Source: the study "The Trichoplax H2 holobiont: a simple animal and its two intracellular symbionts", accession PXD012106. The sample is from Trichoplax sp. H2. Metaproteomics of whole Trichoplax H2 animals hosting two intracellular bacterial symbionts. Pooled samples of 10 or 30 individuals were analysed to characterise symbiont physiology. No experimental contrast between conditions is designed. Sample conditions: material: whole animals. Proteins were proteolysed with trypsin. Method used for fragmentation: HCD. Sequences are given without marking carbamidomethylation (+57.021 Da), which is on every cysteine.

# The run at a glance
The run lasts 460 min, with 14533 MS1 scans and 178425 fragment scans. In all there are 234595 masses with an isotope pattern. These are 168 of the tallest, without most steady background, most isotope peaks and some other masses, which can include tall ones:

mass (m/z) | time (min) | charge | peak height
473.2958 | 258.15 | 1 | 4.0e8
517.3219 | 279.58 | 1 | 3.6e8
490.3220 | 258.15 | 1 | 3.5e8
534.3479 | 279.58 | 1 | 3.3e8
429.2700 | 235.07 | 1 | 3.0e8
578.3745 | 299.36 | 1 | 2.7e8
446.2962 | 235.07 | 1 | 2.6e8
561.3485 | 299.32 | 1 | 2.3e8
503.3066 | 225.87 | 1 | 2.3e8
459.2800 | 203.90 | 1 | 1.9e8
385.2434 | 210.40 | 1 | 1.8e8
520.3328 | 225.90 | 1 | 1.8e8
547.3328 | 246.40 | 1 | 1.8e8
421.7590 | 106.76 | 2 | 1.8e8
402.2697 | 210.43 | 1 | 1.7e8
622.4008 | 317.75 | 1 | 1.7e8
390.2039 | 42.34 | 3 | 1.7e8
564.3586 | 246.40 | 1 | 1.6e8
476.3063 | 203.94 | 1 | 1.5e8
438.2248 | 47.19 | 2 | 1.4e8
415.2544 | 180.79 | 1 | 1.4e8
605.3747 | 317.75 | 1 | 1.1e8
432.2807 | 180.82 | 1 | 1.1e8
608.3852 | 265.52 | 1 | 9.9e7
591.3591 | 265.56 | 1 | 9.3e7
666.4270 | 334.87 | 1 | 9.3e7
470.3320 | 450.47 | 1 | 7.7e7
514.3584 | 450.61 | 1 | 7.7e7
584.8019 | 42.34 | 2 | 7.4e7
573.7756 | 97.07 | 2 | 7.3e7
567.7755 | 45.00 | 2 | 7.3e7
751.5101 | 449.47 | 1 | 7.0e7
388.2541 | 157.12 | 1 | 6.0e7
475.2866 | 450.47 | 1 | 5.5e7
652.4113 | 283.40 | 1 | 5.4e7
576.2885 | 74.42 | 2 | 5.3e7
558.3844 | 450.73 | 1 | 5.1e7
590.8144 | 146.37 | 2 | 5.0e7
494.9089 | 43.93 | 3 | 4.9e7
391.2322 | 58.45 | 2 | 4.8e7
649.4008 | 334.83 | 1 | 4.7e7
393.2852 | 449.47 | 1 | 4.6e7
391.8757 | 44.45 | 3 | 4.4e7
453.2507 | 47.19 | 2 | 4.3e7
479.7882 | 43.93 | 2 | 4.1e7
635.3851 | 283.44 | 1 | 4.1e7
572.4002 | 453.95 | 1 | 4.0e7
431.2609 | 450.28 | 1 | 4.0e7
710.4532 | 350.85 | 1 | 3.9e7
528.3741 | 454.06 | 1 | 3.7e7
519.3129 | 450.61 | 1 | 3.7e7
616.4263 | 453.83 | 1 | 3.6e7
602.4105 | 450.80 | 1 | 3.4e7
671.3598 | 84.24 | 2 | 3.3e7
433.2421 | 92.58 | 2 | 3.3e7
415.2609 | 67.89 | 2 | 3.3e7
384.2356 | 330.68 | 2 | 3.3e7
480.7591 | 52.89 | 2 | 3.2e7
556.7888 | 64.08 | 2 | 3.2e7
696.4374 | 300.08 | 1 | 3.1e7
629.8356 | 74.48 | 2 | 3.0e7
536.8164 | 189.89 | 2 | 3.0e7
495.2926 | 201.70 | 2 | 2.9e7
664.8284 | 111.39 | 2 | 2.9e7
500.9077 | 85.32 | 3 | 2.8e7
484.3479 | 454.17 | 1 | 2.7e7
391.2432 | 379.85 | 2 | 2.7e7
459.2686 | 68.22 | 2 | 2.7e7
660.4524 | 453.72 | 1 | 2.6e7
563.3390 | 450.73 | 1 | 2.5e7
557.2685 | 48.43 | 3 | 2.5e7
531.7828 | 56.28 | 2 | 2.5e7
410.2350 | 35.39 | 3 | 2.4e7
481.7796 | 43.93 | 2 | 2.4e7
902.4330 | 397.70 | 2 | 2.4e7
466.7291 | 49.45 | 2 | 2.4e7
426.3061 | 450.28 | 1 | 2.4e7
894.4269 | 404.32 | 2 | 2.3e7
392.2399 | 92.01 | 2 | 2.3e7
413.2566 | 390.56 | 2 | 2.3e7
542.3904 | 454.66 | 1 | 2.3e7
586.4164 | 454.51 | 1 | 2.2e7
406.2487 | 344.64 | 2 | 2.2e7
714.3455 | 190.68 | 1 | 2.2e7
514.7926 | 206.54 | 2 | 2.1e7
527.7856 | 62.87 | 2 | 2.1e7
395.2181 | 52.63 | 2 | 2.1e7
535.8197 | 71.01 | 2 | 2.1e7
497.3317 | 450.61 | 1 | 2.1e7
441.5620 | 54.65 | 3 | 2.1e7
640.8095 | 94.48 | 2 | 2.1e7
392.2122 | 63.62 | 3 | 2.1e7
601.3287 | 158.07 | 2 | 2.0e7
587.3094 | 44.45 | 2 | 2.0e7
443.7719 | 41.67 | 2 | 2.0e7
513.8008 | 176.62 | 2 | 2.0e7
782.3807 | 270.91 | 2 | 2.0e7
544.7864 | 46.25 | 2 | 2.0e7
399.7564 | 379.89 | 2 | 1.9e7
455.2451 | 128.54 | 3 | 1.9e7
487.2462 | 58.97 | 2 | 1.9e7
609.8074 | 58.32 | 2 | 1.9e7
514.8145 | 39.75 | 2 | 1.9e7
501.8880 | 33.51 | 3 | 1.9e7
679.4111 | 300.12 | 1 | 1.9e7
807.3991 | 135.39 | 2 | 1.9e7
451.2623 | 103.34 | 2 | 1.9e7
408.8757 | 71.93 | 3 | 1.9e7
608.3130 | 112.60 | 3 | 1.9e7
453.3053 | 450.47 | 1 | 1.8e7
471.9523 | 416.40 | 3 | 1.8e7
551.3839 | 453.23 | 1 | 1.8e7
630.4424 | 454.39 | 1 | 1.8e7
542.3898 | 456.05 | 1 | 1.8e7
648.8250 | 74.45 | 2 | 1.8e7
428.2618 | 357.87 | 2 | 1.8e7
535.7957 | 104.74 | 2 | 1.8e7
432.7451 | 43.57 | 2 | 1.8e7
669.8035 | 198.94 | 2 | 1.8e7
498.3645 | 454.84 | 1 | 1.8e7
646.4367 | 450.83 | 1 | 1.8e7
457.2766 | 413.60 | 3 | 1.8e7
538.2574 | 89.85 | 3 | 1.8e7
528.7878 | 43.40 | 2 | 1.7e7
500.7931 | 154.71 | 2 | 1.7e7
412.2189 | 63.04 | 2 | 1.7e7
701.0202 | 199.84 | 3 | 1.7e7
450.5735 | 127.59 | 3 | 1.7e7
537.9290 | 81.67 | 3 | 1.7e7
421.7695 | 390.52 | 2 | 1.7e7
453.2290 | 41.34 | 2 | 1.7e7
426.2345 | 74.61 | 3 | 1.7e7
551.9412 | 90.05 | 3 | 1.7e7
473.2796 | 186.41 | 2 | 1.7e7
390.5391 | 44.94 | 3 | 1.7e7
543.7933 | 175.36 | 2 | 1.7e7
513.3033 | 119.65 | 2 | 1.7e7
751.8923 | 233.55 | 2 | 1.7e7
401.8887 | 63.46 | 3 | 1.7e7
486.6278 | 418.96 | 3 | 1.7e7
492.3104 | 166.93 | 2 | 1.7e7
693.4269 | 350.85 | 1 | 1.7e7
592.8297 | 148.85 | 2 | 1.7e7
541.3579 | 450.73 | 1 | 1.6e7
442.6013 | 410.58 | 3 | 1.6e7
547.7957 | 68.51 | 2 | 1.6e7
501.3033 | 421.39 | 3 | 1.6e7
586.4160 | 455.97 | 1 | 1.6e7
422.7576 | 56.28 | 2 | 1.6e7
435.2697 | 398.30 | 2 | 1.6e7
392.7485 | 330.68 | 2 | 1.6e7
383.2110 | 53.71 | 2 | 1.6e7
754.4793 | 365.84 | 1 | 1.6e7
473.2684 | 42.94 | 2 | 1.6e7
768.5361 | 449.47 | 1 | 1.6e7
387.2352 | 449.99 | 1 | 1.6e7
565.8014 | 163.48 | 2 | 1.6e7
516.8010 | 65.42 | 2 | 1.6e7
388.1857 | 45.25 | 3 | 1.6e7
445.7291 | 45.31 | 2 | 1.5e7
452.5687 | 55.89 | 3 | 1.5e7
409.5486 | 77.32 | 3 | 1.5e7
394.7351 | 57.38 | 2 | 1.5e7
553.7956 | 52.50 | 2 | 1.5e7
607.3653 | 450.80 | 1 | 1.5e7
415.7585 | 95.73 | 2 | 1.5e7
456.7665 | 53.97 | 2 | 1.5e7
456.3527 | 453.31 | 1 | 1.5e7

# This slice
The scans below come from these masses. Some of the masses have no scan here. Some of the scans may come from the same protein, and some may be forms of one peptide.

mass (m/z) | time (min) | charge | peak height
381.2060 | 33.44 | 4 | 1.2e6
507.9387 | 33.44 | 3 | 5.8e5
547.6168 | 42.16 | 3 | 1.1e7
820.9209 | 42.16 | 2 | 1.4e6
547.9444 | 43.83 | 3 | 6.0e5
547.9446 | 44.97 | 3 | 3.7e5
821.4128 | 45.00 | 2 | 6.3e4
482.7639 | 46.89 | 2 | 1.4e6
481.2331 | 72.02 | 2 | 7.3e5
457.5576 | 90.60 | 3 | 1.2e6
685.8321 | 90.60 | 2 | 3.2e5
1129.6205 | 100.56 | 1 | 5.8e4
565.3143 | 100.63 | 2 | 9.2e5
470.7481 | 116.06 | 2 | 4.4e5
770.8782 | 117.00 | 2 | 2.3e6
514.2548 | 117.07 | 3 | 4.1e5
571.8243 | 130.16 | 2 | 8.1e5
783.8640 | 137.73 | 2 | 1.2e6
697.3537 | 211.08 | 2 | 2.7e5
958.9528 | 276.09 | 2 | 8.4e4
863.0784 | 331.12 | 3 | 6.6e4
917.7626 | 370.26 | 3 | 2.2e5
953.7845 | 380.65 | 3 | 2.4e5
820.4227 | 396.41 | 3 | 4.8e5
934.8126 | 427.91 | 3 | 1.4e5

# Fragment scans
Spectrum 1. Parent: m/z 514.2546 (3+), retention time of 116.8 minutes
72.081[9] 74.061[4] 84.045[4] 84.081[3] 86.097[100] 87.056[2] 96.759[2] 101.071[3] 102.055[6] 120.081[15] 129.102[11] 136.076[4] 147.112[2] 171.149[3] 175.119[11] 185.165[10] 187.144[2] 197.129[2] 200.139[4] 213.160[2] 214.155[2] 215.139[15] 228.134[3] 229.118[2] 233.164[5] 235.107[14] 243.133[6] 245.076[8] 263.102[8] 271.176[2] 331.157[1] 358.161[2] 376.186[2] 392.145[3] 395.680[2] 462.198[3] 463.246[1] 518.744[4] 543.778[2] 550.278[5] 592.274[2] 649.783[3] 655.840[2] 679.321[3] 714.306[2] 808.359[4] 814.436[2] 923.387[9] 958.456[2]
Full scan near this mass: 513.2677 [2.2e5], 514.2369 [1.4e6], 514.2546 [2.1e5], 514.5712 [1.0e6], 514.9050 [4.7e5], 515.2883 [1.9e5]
Sequences that fit:
* NLSYNTTEETLQK	80%
Assignments:
  147.112 y1+
  74.061 y1++
  228.134 b2+
  592.274 b5+
  129.102 y1-H2O+
  87.056 a1+
  200.139 a2+
  84.045 immonium E-H2O
  84.081 immonium K-NH3
  86.097 immonium L/I
  101.071 immonium Q
  102.055 immonium E
  136.076 immonium Y
Apparently also in the isolation window: IEDFIDEESCKR (3+, m/z 514.24): y1+ 175.119, b2+ 243.133, b3+ 358.161, y3+ 463.246, y4+ 550.278, y5+ 679.321, y6+ 808.359, y7+ 923.387

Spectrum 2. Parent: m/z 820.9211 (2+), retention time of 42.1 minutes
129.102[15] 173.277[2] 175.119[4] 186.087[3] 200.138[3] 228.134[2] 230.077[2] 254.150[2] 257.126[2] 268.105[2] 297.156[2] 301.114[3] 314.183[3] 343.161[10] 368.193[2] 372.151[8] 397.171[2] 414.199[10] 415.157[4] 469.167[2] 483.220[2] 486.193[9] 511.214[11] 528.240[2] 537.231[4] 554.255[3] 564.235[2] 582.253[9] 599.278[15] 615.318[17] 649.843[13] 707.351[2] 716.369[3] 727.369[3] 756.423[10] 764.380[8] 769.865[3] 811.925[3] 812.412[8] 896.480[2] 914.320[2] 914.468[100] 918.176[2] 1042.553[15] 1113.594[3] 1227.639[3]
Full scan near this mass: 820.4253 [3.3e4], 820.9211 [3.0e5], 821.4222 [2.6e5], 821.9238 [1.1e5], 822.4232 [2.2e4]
Sequences that fit:
* INDANAKPTTPSQQR	99%
Assignments:
  175.119 y1+
  615.318 y5+
  716.369 y6+
  914.468 y8+
  1042.553 y9+
  1113.594 y10+
  1227.639 y11+
  649.843 y12++
  707.351 y13++
  764.380 y14++
  228.134 b2+
  343.161 b3+
  414.199 b4+
  528.240 b5+
  599.278 b6+
  727.369 b7+
  397.171 b4-NH3+
  511.214 b5-NH3+
  582.253 b6-NH3+
  200.138 a2+
  811.925 parent-H2O++
  812.412 parent-NH3++
  186.087 internal AN
  230.077 internal ND
  257.126 internal QQ
  301.114 internal NDA
  314.183 internal NAK
  372.151 internal DANA
  415.157 internal NDAN

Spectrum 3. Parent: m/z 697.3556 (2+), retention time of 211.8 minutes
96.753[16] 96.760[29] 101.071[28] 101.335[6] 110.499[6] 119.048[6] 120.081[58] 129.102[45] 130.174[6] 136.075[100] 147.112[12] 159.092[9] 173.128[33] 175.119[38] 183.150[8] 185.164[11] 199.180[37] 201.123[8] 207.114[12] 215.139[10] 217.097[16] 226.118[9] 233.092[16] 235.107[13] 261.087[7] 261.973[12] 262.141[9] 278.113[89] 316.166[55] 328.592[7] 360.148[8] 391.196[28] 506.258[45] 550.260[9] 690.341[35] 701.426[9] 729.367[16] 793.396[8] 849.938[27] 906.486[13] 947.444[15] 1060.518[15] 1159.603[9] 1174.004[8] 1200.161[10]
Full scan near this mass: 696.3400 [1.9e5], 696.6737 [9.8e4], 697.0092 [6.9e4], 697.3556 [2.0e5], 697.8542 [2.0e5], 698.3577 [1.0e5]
Sequences that fit:
* FSVIEQPSPFDK	99%
Assignments:
  147.112 y1+
  262.141 y2+
  506.258 y4+
  690.341 y6+
  947.444 y8+
  1060.518 y9+
  1159.603 y10+
  235.107 b2+
  129.102 y1-H2O+
  391.196 y3-H2O+
  217.097 b2-H2O+
  316.166 b3-H2O+
  207.114 a2+
  101.071 immonium Q
  120.081 immonium F

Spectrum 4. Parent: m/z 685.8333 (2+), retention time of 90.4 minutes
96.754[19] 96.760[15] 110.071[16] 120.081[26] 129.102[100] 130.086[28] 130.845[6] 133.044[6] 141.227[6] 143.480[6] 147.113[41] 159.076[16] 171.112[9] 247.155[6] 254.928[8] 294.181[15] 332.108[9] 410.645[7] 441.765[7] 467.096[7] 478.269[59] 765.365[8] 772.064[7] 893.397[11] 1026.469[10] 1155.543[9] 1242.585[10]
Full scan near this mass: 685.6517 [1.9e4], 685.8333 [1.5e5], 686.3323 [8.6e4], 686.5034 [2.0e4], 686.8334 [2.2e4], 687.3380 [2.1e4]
Sequences that fit:
* KSEFNDATPSFK	99%
Assignments:
  147.113 y1+
  294.181 y2+
  478.269 y4+
  765.365 y7+
  1026.469 y9+
  1155.543 y10+
  1242.585 y11+
  893.397 b8+
  129.102 y1-H2O+
  130.086 y1-NH3+
  120.081 immonium F

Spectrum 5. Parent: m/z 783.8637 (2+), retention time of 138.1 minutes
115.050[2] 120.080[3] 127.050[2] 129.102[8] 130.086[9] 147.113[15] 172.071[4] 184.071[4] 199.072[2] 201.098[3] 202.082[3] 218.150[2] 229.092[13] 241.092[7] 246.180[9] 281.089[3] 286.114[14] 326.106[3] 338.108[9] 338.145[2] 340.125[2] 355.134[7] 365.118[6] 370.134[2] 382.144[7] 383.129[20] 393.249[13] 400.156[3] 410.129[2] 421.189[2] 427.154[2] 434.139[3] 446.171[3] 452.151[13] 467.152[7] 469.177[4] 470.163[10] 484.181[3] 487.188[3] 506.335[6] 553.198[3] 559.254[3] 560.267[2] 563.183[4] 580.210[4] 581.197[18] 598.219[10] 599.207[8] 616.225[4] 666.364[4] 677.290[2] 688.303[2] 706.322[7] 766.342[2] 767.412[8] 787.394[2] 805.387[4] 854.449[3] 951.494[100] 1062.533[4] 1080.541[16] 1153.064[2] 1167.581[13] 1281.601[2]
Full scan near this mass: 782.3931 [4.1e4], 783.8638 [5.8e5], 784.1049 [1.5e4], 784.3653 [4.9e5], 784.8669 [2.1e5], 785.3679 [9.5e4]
Sequences that fit:
* GGGGGNSEPSTCLFVK	99%
Assignments:
  147.113 y1+
  246.180 y2+
  393.249 y3+
  506.335 y4+
  666.364 y5+
  767.412 y6+
  854.449 y7+
  951.494 y8+
  1080.541 y9+
  1167.581 y10+
  1281.601 y11+
  115.050 b2+
  172.071 b3+
  229.092 b4+
  286.114 b5+
  400.156 b6+
  487.188 b7+
  616.225 b8+
  129.102 y1-H2O+
  130.086 y1-NH3+
  1062.533 y9-H2O+
  382.144 b6-H2O+
  383.129 b6-NH3+
  469.177 b7-H2O+
  470.163 b7-NH3+
  598.219 b8-H2O+
  599.207 b8-NH3+
  201.098 a4+
  184.071 internal NS-H2O
  202.082 internal NS
  421.189 internal CLF
  446.171 internal PSTC
  559.254 internal PSTCL
  706.322 internal PSTCLF
  120.080 immonium F

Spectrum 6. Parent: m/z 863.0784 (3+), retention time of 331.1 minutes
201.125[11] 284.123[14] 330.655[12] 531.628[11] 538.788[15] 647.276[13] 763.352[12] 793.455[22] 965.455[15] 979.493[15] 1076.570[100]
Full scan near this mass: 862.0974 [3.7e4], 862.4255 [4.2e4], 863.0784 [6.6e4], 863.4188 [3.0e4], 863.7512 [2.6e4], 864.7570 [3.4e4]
Sequences that fit:
* DANTYVVGSCGADSIPADLGVTFTR isolated at M+1	60%
Assignments:
  793.455 y7+
  1076.570 y10+
  538.788 y10++
  763.352 b7+
  647.276 b6-NH3+
  201.125 internal SI
  284.123 internal PAD

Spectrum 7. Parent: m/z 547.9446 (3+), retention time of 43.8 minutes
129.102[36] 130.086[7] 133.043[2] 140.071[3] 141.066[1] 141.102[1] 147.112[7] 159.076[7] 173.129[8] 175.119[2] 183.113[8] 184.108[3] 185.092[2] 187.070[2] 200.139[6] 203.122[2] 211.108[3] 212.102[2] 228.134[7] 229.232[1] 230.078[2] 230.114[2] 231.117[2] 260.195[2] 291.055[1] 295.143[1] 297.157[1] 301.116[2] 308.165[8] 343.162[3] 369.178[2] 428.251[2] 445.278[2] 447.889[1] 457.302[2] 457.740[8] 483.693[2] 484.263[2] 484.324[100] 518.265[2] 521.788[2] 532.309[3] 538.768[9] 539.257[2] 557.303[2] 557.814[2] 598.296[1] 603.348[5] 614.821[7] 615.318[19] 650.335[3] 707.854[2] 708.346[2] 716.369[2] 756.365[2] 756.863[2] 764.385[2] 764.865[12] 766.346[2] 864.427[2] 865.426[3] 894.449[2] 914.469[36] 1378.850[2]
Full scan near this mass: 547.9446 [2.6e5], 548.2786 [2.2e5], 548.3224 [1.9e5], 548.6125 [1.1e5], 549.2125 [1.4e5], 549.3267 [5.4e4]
Against scan 2, this peptide measures about 0.98 Da heavier. Shared peaks include scan 2's b2+, b3+, y1+, y5+, y6+ and y8+. Moved by the same mass, divided by the ion's charge: scan 2's y12++ to 650.335, y13++ to 707.854, y14++ to 764.865.
Sequences that fit:
* INDAN(deam)AKPTTPSQQR	99%
Assignments:
  175.119 y1+
  518.265 y4+
  615.318 y5+
  308.165 y5++
  716.369 y6+
  914.469 y8+
  457.740 y8++
  521.788 y9++
  557.303 y10++
  614.821 y11++
  650.335 y12++
  707.854 y13++
  764.865 y14++
  228.134 b2+
  343.162 b3+
  598.296 y5-NH3+
  756.365 y14-NH3++
  211.108 b2-NH3+
  200.139 a2+
  301.116 internal NDA
  428.251 internal KPTT
  756.863 y14-NH3++ M+1

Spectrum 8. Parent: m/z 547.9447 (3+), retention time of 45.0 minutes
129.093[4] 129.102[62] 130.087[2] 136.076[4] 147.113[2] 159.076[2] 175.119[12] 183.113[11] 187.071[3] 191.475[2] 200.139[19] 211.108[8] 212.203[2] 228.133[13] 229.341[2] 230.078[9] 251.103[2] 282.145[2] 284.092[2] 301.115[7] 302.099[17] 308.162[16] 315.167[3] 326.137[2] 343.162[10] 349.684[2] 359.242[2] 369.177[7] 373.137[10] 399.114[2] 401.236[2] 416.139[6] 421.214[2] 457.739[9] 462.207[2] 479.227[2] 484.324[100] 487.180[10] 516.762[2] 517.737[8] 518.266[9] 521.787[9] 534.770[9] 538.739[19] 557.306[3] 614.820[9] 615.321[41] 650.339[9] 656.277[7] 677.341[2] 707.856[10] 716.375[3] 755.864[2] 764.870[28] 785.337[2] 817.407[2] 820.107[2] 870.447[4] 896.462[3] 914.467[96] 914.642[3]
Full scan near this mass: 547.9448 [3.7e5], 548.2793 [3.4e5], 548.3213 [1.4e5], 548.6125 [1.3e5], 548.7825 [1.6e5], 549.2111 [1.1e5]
Same precursor as scan 7. The peaks in common include scan 7's y8+, y8++, y9++, y10++, y11++, y12++, y13++ and y14++.
Sequences that fit:
* INDAN(deam)AKPTTPSQQR	99%
Assignments:
  175.119 y1+
  518.266 y4+
  615.321 y5+
  308.162 y5++
  716.375 y6+
  817.407 y7+
  914.467 y8+
  457.739 y8++
  521.787 y9++
  557.306 y10++
  614.820 y11++
  650.339 y12++
  707.856 y13++
  764.870 y14++
  228.133 b2+
  343.162 b3+
  349.684 y6-H2O++
  896.462 y8-H2O+
  755.864 y14-H2O++
  211.108 b2-NH3+
  326.137 b3-NH3+
  200.139 a2+
  315.167 a3+
  159.076 internal DA-CO
  187.071 internal DA
  230.078 internal ND
  301.115 internal NDA
  302.099 internal DAN(deam)
  373.137 internal DAN(deam)A
  416.139 internal NDAN(deam)

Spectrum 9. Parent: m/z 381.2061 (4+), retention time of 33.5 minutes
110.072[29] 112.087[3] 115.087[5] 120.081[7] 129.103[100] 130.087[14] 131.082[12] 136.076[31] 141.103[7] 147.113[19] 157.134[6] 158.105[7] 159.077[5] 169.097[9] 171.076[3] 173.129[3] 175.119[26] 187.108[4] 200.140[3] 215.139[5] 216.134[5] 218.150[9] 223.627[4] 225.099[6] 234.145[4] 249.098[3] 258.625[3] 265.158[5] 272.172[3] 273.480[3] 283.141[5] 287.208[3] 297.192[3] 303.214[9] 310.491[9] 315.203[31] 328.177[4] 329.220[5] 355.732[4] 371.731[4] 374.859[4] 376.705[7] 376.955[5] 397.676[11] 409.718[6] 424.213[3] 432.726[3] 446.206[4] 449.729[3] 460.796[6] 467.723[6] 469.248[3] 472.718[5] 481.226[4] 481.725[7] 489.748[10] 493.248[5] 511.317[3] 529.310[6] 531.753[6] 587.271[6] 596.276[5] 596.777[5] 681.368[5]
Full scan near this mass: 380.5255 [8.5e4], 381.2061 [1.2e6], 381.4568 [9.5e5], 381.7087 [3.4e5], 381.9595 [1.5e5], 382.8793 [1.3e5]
Sequences that fit:
* ESEKHSNPAVKPAK	90%
Assignments:
  147.113 y1+
  218.150 y2+
  315.203 y3+
  158.105 y3++
  355.732 y7++
  129.103 y1-H2O+
  130.087 y1-NH3+
  200.140 y2-H2O+
  297.192 y3-H2O+
  397.676 b7-H2O++
  446.206 b8-H2O++
  481.725 b9-H2O++
  376.705 parent-H2O++++
  283.141 internal NPA
  110.072 immonium H
  376.955 parent-H2O++++ M+1

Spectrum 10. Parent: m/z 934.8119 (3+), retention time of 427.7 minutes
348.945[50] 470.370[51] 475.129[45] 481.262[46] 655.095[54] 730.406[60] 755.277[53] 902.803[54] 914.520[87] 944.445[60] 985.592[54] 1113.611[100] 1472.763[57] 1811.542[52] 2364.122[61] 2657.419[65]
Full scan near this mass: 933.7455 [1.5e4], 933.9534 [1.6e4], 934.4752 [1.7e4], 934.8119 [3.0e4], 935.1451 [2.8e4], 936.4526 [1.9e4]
Sequences that fit:
* VSGPEPGYVTTPICMVQAAIAILEER isolated at M+1	60%
Assignments:
  730.406 y6+
  914.520 y8+
  1113.611 y10+

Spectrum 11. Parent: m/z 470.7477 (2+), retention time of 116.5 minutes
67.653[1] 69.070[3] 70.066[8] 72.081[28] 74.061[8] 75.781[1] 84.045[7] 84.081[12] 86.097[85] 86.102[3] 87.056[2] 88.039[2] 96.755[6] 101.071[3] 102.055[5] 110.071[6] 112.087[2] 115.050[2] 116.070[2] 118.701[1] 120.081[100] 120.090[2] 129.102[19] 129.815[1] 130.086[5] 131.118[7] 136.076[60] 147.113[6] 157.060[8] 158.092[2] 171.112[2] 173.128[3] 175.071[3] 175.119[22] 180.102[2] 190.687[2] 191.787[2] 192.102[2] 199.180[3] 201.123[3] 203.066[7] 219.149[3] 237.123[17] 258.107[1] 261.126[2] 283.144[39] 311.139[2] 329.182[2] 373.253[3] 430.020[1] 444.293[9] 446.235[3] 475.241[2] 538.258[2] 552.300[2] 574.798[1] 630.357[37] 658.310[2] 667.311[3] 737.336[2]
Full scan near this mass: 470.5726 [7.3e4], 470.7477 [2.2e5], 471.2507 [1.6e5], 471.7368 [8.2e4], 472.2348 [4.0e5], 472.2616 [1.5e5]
Sequences that fit:
* FYGEAVVR	95%
Assignments:
  175.119 y1+
  373.253 y3+
  444.293 y4+
  630.357 y6+
  311.139 b2+
  667.311 b6+
  158.092 y1-NH3+
  283.144 a2+
  171.112 internal AV
  258.107 internal GEA
  72.081 immonium V
  84.045 immonium E-H2O
  102.055 immonium E
  112.087 immonium R-NH3
  120.081 immonium F
  136.076 immonium Y

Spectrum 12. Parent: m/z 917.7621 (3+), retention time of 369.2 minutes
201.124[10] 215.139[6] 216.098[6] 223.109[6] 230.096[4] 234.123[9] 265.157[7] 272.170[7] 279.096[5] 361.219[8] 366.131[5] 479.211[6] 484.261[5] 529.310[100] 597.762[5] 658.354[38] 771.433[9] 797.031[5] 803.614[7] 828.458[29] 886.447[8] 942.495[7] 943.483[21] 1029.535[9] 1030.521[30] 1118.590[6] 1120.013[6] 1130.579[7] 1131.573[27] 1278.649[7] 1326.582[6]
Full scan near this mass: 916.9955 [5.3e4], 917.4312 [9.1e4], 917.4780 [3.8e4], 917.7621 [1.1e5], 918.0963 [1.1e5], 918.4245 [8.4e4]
Sequences that fit:
* ISYDTDTDSLTNFFTSN(deam)GLEPASVR	98%
Assignments:
  361.219 y3+
  529.310 y5+
  265.157 y5++
  658.354 y6+
  771.433 y7+
  828.458 y8+
  943.483 y9+
  1030.521 y10+
  1131.573 y11+
  1278.649 y12+
  201.124 b2+
  479.211 b4+
  1326.582 b12+
  215.139 internal LT
  216.098 internal TN
  279.096 internal YD
  366.131 internal SYD

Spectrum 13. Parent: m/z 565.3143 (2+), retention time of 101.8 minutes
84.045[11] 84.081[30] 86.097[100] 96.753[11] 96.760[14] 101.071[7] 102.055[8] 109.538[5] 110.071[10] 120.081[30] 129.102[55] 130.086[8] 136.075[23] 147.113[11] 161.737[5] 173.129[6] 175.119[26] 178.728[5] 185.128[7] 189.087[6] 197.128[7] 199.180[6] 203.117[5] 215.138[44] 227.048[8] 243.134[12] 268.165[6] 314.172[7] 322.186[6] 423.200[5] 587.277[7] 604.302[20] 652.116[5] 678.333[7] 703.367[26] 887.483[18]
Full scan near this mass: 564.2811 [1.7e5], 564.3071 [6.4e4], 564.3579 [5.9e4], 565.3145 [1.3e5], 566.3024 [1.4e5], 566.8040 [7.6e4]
Sequences that fit:
* ELALVQNTNK	99%
Assignments:
  147.113 y1+
  604.302 y5+
  703.367 y6+
  887.483 y8+
  243.134 b2+
  314.172 b3+
  129.102 y1-H2O+
  130.086 y1-NH3+
  587.277 y5-NH3+
  102.055 a1+
  215.138 a2+
  185.128 internal LA
  84.045 immonium E-H2O
  84.081 immonium K-NH3
  86.097 immonium L/I
  101.071 immonium Q

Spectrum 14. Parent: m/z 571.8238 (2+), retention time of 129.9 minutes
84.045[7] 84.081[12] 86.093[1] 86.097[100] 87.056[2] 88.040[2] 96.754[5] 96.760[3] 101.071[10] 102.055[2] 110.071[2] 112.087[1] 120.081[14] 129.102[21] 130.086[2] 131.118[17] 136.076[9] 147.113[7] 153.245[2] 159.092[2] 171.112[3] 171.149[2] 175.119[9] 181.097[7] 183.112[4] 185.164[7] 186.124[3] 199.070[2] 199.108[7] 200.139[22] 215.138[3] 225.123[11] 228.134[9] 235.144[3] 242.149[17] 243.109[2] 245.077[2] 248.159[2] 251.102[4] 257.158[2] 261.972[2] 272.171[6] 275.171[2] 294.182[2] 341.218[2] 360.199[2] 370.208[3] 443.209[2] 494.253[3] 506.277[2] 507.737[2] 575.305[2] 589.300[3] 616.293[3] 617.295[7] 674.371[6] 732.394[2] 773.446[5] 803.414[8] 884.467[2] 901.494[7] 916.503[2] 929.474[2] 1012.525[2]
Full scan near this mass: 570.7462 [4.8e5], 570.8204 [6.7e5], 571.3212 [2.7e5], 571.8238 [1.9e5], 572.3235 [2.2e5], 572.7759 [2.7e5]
Sequences that fit:
* LQQVVDEIAK	99%
Assignments:
  147.113 y1+
  575.305 y5+
  674.371 y6+
  773.446 y7+
  901.494 y8+
  242.149 b2+
  370.208 b3+
  129.102 y1-H2O+
  130.086 y1-NH3+
  200.139 y2-H2O+
  884.467 y8-NH3+
  1012.525 y9-NH3+
  506.277 y9-H2O++
  225.123 b2-NH3+
  84.045 immonium E-H2O
  84.081 immonium K-NH3
  86.097 immonium L/I
  88.040 immonium D
  101.071 immonium Q
  102.055 immonium E

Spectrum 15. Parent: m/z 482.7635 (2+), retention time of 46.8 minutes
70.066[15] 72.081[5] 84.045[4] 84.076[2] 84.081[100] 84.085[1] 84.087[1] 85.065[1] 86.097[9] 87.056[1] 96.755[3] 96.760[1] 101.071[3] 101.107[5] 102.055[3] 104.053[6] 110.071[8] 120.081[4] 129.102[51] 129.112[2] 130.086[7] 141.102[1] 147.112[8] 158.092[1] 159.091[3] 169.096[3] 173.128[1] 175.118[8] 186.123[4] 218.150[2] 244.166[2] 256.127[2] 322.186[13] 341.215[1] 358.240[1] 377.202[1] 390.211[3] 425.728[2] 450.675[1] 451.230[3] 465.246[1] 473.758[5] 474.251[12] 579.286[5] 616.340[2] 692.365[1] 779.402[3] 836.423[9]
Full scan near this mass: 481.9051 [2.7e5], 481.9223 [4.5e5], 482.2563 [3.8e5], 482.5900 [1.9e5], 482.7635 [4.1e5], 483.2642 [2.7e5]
Sequences that fit:
* KGSIQEFR	99%
Assignments:
  175.118 y1+
  322.186 y2+
  451.230 y3+
  579.286 y4+
  692.365 y5+
  779.402 y6+
  836.423 y7+
  186.123 b2+
  158.092 y1-NH3+
  169.096 b2-NH3+
  256.127 b3-NH3+
  101.107 a1+
  473.758 parent-H2O++
  474.251 parent-NH3++
  84.045 immonium E-H2O
  84.081 immonium K-NH3
  86.097 immonium L/I
  101.071 immonium Q
  102.055 immonium E
  120.081 immonium F
  129.112 immonium R

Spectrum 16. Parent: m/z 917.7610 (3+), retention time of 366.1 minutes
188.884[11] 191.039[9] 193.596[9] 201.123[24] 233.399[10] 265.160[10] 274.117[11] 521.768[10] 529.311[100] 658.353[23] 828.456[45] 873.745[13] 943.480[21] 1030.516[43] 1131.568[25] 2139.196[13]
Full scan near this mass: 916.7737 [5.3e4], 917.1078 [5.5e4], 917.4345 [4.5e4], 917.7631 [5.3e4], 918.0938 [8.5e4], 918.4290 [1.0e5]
Same precursor as scan 12, but 3 min earlier. Shared peaks include that scan's b2+, y5+, y5++, y6+, y8+, y9+, y10+ and y11+.
Sequences that fit:
* ISYDTDTDSLTNFFTSN(deam)GLEPASVR	90%
Assignments:
  529.311 y5+
  265.160 y5++
  658.353 y6+
  828.456 y8+
  943.480 y9+
  1030.516 y10+
  1131.568 y11+
  201.123 b2+

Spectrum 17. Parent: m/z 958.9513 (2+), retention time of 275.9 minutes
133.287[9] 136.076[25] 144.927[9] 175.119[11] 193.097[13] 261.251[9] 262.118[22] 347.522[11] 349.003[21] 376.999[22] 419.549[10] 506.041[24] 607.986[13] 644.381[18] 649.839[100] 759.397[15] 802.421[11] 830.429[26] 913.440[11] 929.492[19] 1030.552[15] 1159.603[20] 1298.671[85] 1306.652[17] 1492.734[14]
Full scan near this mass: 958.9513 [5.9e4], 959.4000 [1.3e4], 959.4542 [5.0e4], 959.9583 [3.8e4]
Sequences that fit:
* GFGYADFETVADAQNAIK	99%
Assignments:
  644.381 y6+
  759.397 y7+
  830.429 y8+
  929.492 y9+
  1030.552 y10+
  1159.603 y11+
  1306.652 y12+
  1492.734 y14+
  262.118 b3+
  136.076 immonium Y

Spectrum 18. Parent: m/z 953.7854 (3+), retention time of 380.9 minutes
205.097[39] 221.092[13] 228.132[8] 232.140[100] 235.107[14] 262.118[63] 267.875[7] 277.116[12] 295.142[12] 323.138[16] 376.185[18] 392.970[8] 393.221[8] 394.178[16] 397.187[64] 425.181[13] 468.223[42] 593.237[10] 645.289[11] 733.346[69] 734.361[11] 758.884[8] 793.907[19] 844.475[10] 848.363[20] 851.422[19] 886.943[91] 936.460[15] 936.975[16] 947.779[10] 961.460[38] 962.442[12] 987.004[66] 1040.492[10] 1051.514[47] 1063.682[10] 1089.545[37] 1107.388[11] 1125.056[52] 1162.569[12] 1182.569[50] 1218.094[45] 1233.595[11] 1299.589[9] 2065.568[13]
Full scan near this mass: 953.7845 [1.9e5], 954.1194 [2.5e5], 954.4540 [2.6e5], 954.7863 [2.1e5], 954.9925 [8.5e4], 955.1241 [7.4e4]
Sequences that fit:
* GFGYADFETVADAQNAIKLDGSELDGR	99%
Assignments:
  232.140 y2+
  733.346 y7+
  848.363 y8+
  961.460 y9+
  1089.545 y10+
  793.907 y15++
  851.422 y16++
  886.943 y17++
  936.460 y18++
  987.004 y19++
  1051.514 y20++
  1125.056 y21++
  1182.569 y22++
  1218.094 y23++
  205.097 b2+
  262.118 b3+
  425.181 b4+
  593.237 b6-H2O+
  397.187 a4+
  947.779 parent-H2O+++
  221.092 internal GY
  235.107 internal YA
  277.116 internal FE

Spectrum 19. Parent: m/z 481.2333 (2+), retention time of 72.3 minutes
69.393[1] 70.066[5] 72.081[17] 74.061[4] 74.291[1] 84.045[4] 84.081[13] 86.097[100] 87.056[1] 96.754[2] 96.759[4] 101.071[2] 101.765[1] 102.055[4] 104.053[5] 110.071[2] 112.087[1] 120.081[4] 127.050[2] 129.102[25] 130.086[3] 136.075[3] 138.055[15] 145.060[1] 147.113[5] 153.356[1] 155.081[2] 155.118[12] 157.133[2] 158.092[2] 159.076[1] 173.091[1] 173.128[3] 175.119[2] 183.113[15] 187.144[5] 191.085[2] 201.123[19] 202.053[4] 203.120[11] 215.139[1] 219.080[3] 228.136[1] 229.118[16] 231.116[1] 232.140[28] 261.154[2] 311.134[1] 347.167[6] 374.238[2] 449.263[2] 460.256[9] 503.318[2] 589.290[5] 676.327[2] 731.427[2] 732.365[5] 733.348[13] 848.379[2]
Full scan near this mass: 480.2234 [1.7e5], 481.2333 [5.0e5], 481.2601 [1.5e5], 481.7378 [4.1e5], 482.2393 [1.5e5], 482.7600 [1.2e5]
Compared with scan 18, this peptide measures about 1897.88 Da lighter. Shared peaks include scan 18's y2+, y7+ and y8+.
Sequences that fit:
* LDGSELDGR	99%
Assignments:
  175.119 y1+
  232.140 y2+
  347.167 y3+
  460.256 y4+
  589.290 y5+
  676.327 y6+
  733.348 y7+
  848.379 y8+
  229.118 b2+
  158.092 y1-NH3+
  201.123 a2+
  127.050 internal GS-H2O
  145.060 internal GS
  84.045 immonium E-H2O
  86.097 immonium L/I
  102.055 immonium E
  112.087 immonium R-NH3

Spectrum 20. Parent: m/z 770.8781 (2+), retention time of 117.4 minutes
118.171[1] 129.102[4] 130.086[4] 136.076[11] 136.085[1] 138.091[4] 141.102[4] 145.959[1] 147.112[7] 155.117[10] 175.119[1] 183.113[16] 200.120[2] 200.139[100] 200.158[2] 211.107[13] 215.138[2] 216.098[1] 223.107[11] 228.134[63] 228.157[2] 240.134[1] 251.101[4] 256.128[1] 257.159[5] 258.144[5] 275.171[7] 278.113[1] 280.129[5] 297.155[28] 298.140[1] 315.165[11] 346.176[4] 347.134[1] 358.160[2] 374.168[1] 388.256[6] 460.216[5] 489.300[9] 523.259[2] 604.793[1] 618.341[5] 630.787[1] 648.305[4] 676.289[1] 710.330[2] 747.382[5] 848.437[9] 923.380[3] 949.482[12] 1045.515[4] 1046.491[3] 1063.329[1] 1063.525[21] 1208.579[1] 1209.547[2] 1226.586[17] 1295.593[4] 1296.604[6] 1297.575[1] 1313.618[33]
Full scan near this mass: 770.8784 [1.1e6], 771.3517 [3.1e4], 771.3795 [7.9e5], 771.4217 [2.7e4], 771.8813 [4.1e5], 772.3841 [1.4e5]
Sequences that fit:
* NLSYNTTEETLQK	99%
Assignments:
  147.112 y1+
  275.171 y2+
  388.256 y3+
  489.300 y4+
  618.341 y5+
  747.382 y6+
  848.437 y7+
  949.482 y8+
  1063.525 y9+
  1226.586 y10+
  1313.618 y11+
  228.134 b2+
  315.165 b3+
  129.102 y1-H2O+
  130.086 y1-NH3+
  257.159 y2-H2O+
  258.144 y2-NH3+
  1045.515 y9-H2O+
  1046.491 y9-NH3+
  523.259 y9-H2O++
  1208.579 y10-H2O+
  604.793 y10-H2O++
  648.305 y11-H2O++
  211.107 b2-NH3+
  297.155 b3-H2O+
  298.140 b3-NH3+
  460.216 b4-H2O+
  676.289 b6-NH3+
  200.139 a2+
  215.138 internal TL
  216.098 internal NT
  223.107 internal SY-CO
  251.101 internal SY
  278.113 internal YN
  136.076 immonium Y

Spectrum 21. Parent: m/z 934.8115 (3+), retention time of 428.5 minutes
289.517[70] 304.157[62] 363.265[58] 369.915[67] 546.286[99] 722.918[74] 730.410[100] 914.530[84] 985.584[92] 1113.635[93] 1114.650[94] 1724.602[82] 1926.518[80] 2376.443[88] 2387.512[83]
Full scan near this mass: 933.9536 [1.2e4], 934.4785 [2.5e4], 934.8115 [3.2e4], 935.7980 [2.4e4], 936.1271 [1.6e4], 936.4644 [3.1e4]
Sequences that fit:
* VSGPEPGYVTTPICMVQAAIAILEER isolated at M+1	60%
Assignments:
  304.157 y2+
  546.286 y4+
  730.410 y6+
  914.530 y8+
  985.584 y9+
  1113.635 y10+

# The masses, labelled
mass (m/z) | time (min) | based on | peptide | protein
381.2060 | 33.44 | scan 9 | ESEKHSNPAVKPAK | RRM domain-containing protein (B3RZY1)
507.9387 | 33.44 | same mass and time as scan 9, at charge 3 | ESEKHSNPAVKPAK | RRM domain-containing protein (B3RZY1)
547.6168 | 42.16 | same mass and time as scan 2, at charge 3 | INDANAKPTTPSQQR | RRM domain-containing protein (B3RZY1)
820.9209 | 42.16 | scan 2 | INDANAKPTTPSQQR | RRM domain-containing protein (B3RZY1)
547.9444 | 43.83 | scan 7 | INDAN(deam)AKPTTPSQQR | RRM domain-containing protein (B3RZY1)
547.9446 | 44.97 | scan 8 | INDAN(deam)AKPTTPSQQR | RRM domain-containing protein (B3RZY1)
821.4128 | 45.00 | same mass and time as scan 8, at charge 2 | INDAN(deam)AKPTTPSQQR | RRM domain-containing protein (B3RZY1)
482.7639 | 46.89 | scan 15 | KGSIQEFR | RRM domain-containing protein (B3RZY1)
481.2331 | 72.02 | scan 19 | LDGSELDGR | RRM domain-containing protein (B3RZY1)
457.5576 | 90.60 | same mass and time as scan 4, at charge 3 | KSEFNDATPSFK | RRM domain-containing protein (B3RZY1)
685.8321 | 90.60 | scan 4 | KSEFNDATPSFK | RRM domain-containing protein (B3RZY1)
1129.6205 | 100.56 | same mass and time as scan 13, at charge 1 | ELALVQNTNK | Saccharopine dehydrogenase NADP binding domain-containing protein (B3RVT4)
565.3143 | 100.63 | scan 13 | ELALVQNTNK | Saccharopine dehydrogenase NADP binding domain-containing protein (B3RVT4)
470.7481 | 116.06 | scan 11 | FYGEAVVR | Saccharopine dehydrogenase NADP binding domain-containing protein (B3RVT4)
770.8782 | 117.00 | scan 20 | NLSYNTTEETLQK | RRM domain-containing protein (B3RZY1)
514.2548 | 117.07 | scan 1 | NLSYNTTEETLQK (uncertain) | RRM domain-containing protein (B3RZY1), if the peptide is right
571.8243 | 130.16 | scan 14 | LQQVVDEIAK | Saccharopine dehydrogenase NADP binding domain-containing protein (B3RVT4)
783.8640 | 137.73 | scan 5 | GGGGGNSEPSTCLFVK | RRM domain-containing protein (B3RZY1)
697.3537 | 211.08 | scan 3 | FSVIEQPSPFDK | Saccharopine dehydrogenase NADP binding domain-containing protein (B3RVT4)
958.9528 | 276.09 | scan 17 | GFGYADFETVADAQNAIK | RRM domain-containing protein (B3RZY1)
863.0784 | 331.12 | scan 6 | DANTYVVGSCGADSIPADLGVTFTR isolated at M+1 (uncertain) | Saccharopine dehydrogenase NADP binding domain-containing protein (B3RVT4), if the peptide is right
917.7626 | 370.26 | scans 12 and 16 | ISYDTDTDSLTNFFTSN(deam)GLEPASVR | RRM domain-containing protein (B3RZY1)
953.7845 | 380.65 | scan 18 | GFGYADFETVADAQNAIKLDGSELDGR | RRM domain-containing protein (B3RZY1)
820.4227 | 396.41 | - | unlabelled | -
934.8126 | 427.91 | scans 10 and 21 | VSGPEPGYVTTPICMVQAAIAILEER isolated at M+1 (uncertain) | Saccharopine dehydrogenase NADP binding domain-containing protein (B3RVT4), if the peptide is right

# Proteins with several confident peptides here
- Scans 2, 4, 5, 7, 8, 9, 12, 15, 16, 17, 18, 19 and 20: 10 peptides of RRM domain-containing protein (TRIADDRAFT_57615, B3RZY1, Trichoplax adhaerens). These scans cover residues 48-61, 308-319, 338-362, 374-400, 404-418, 430-458 and 561-568 of its 575 residues. Scan 1 may belong here too.
- Scans 3, 11, 13 and 14: 4 peptides of Saccharopine dehydrogenase NADP binding domain-containing protein (TRIADDRAFT_63283, B3RVT4, Trichoplax adhaerens). These scans cover residues 25-34, 50-59, 100-107 and 418-429 of its 432 residues. Scans 6, 10 and 21 may belong here too.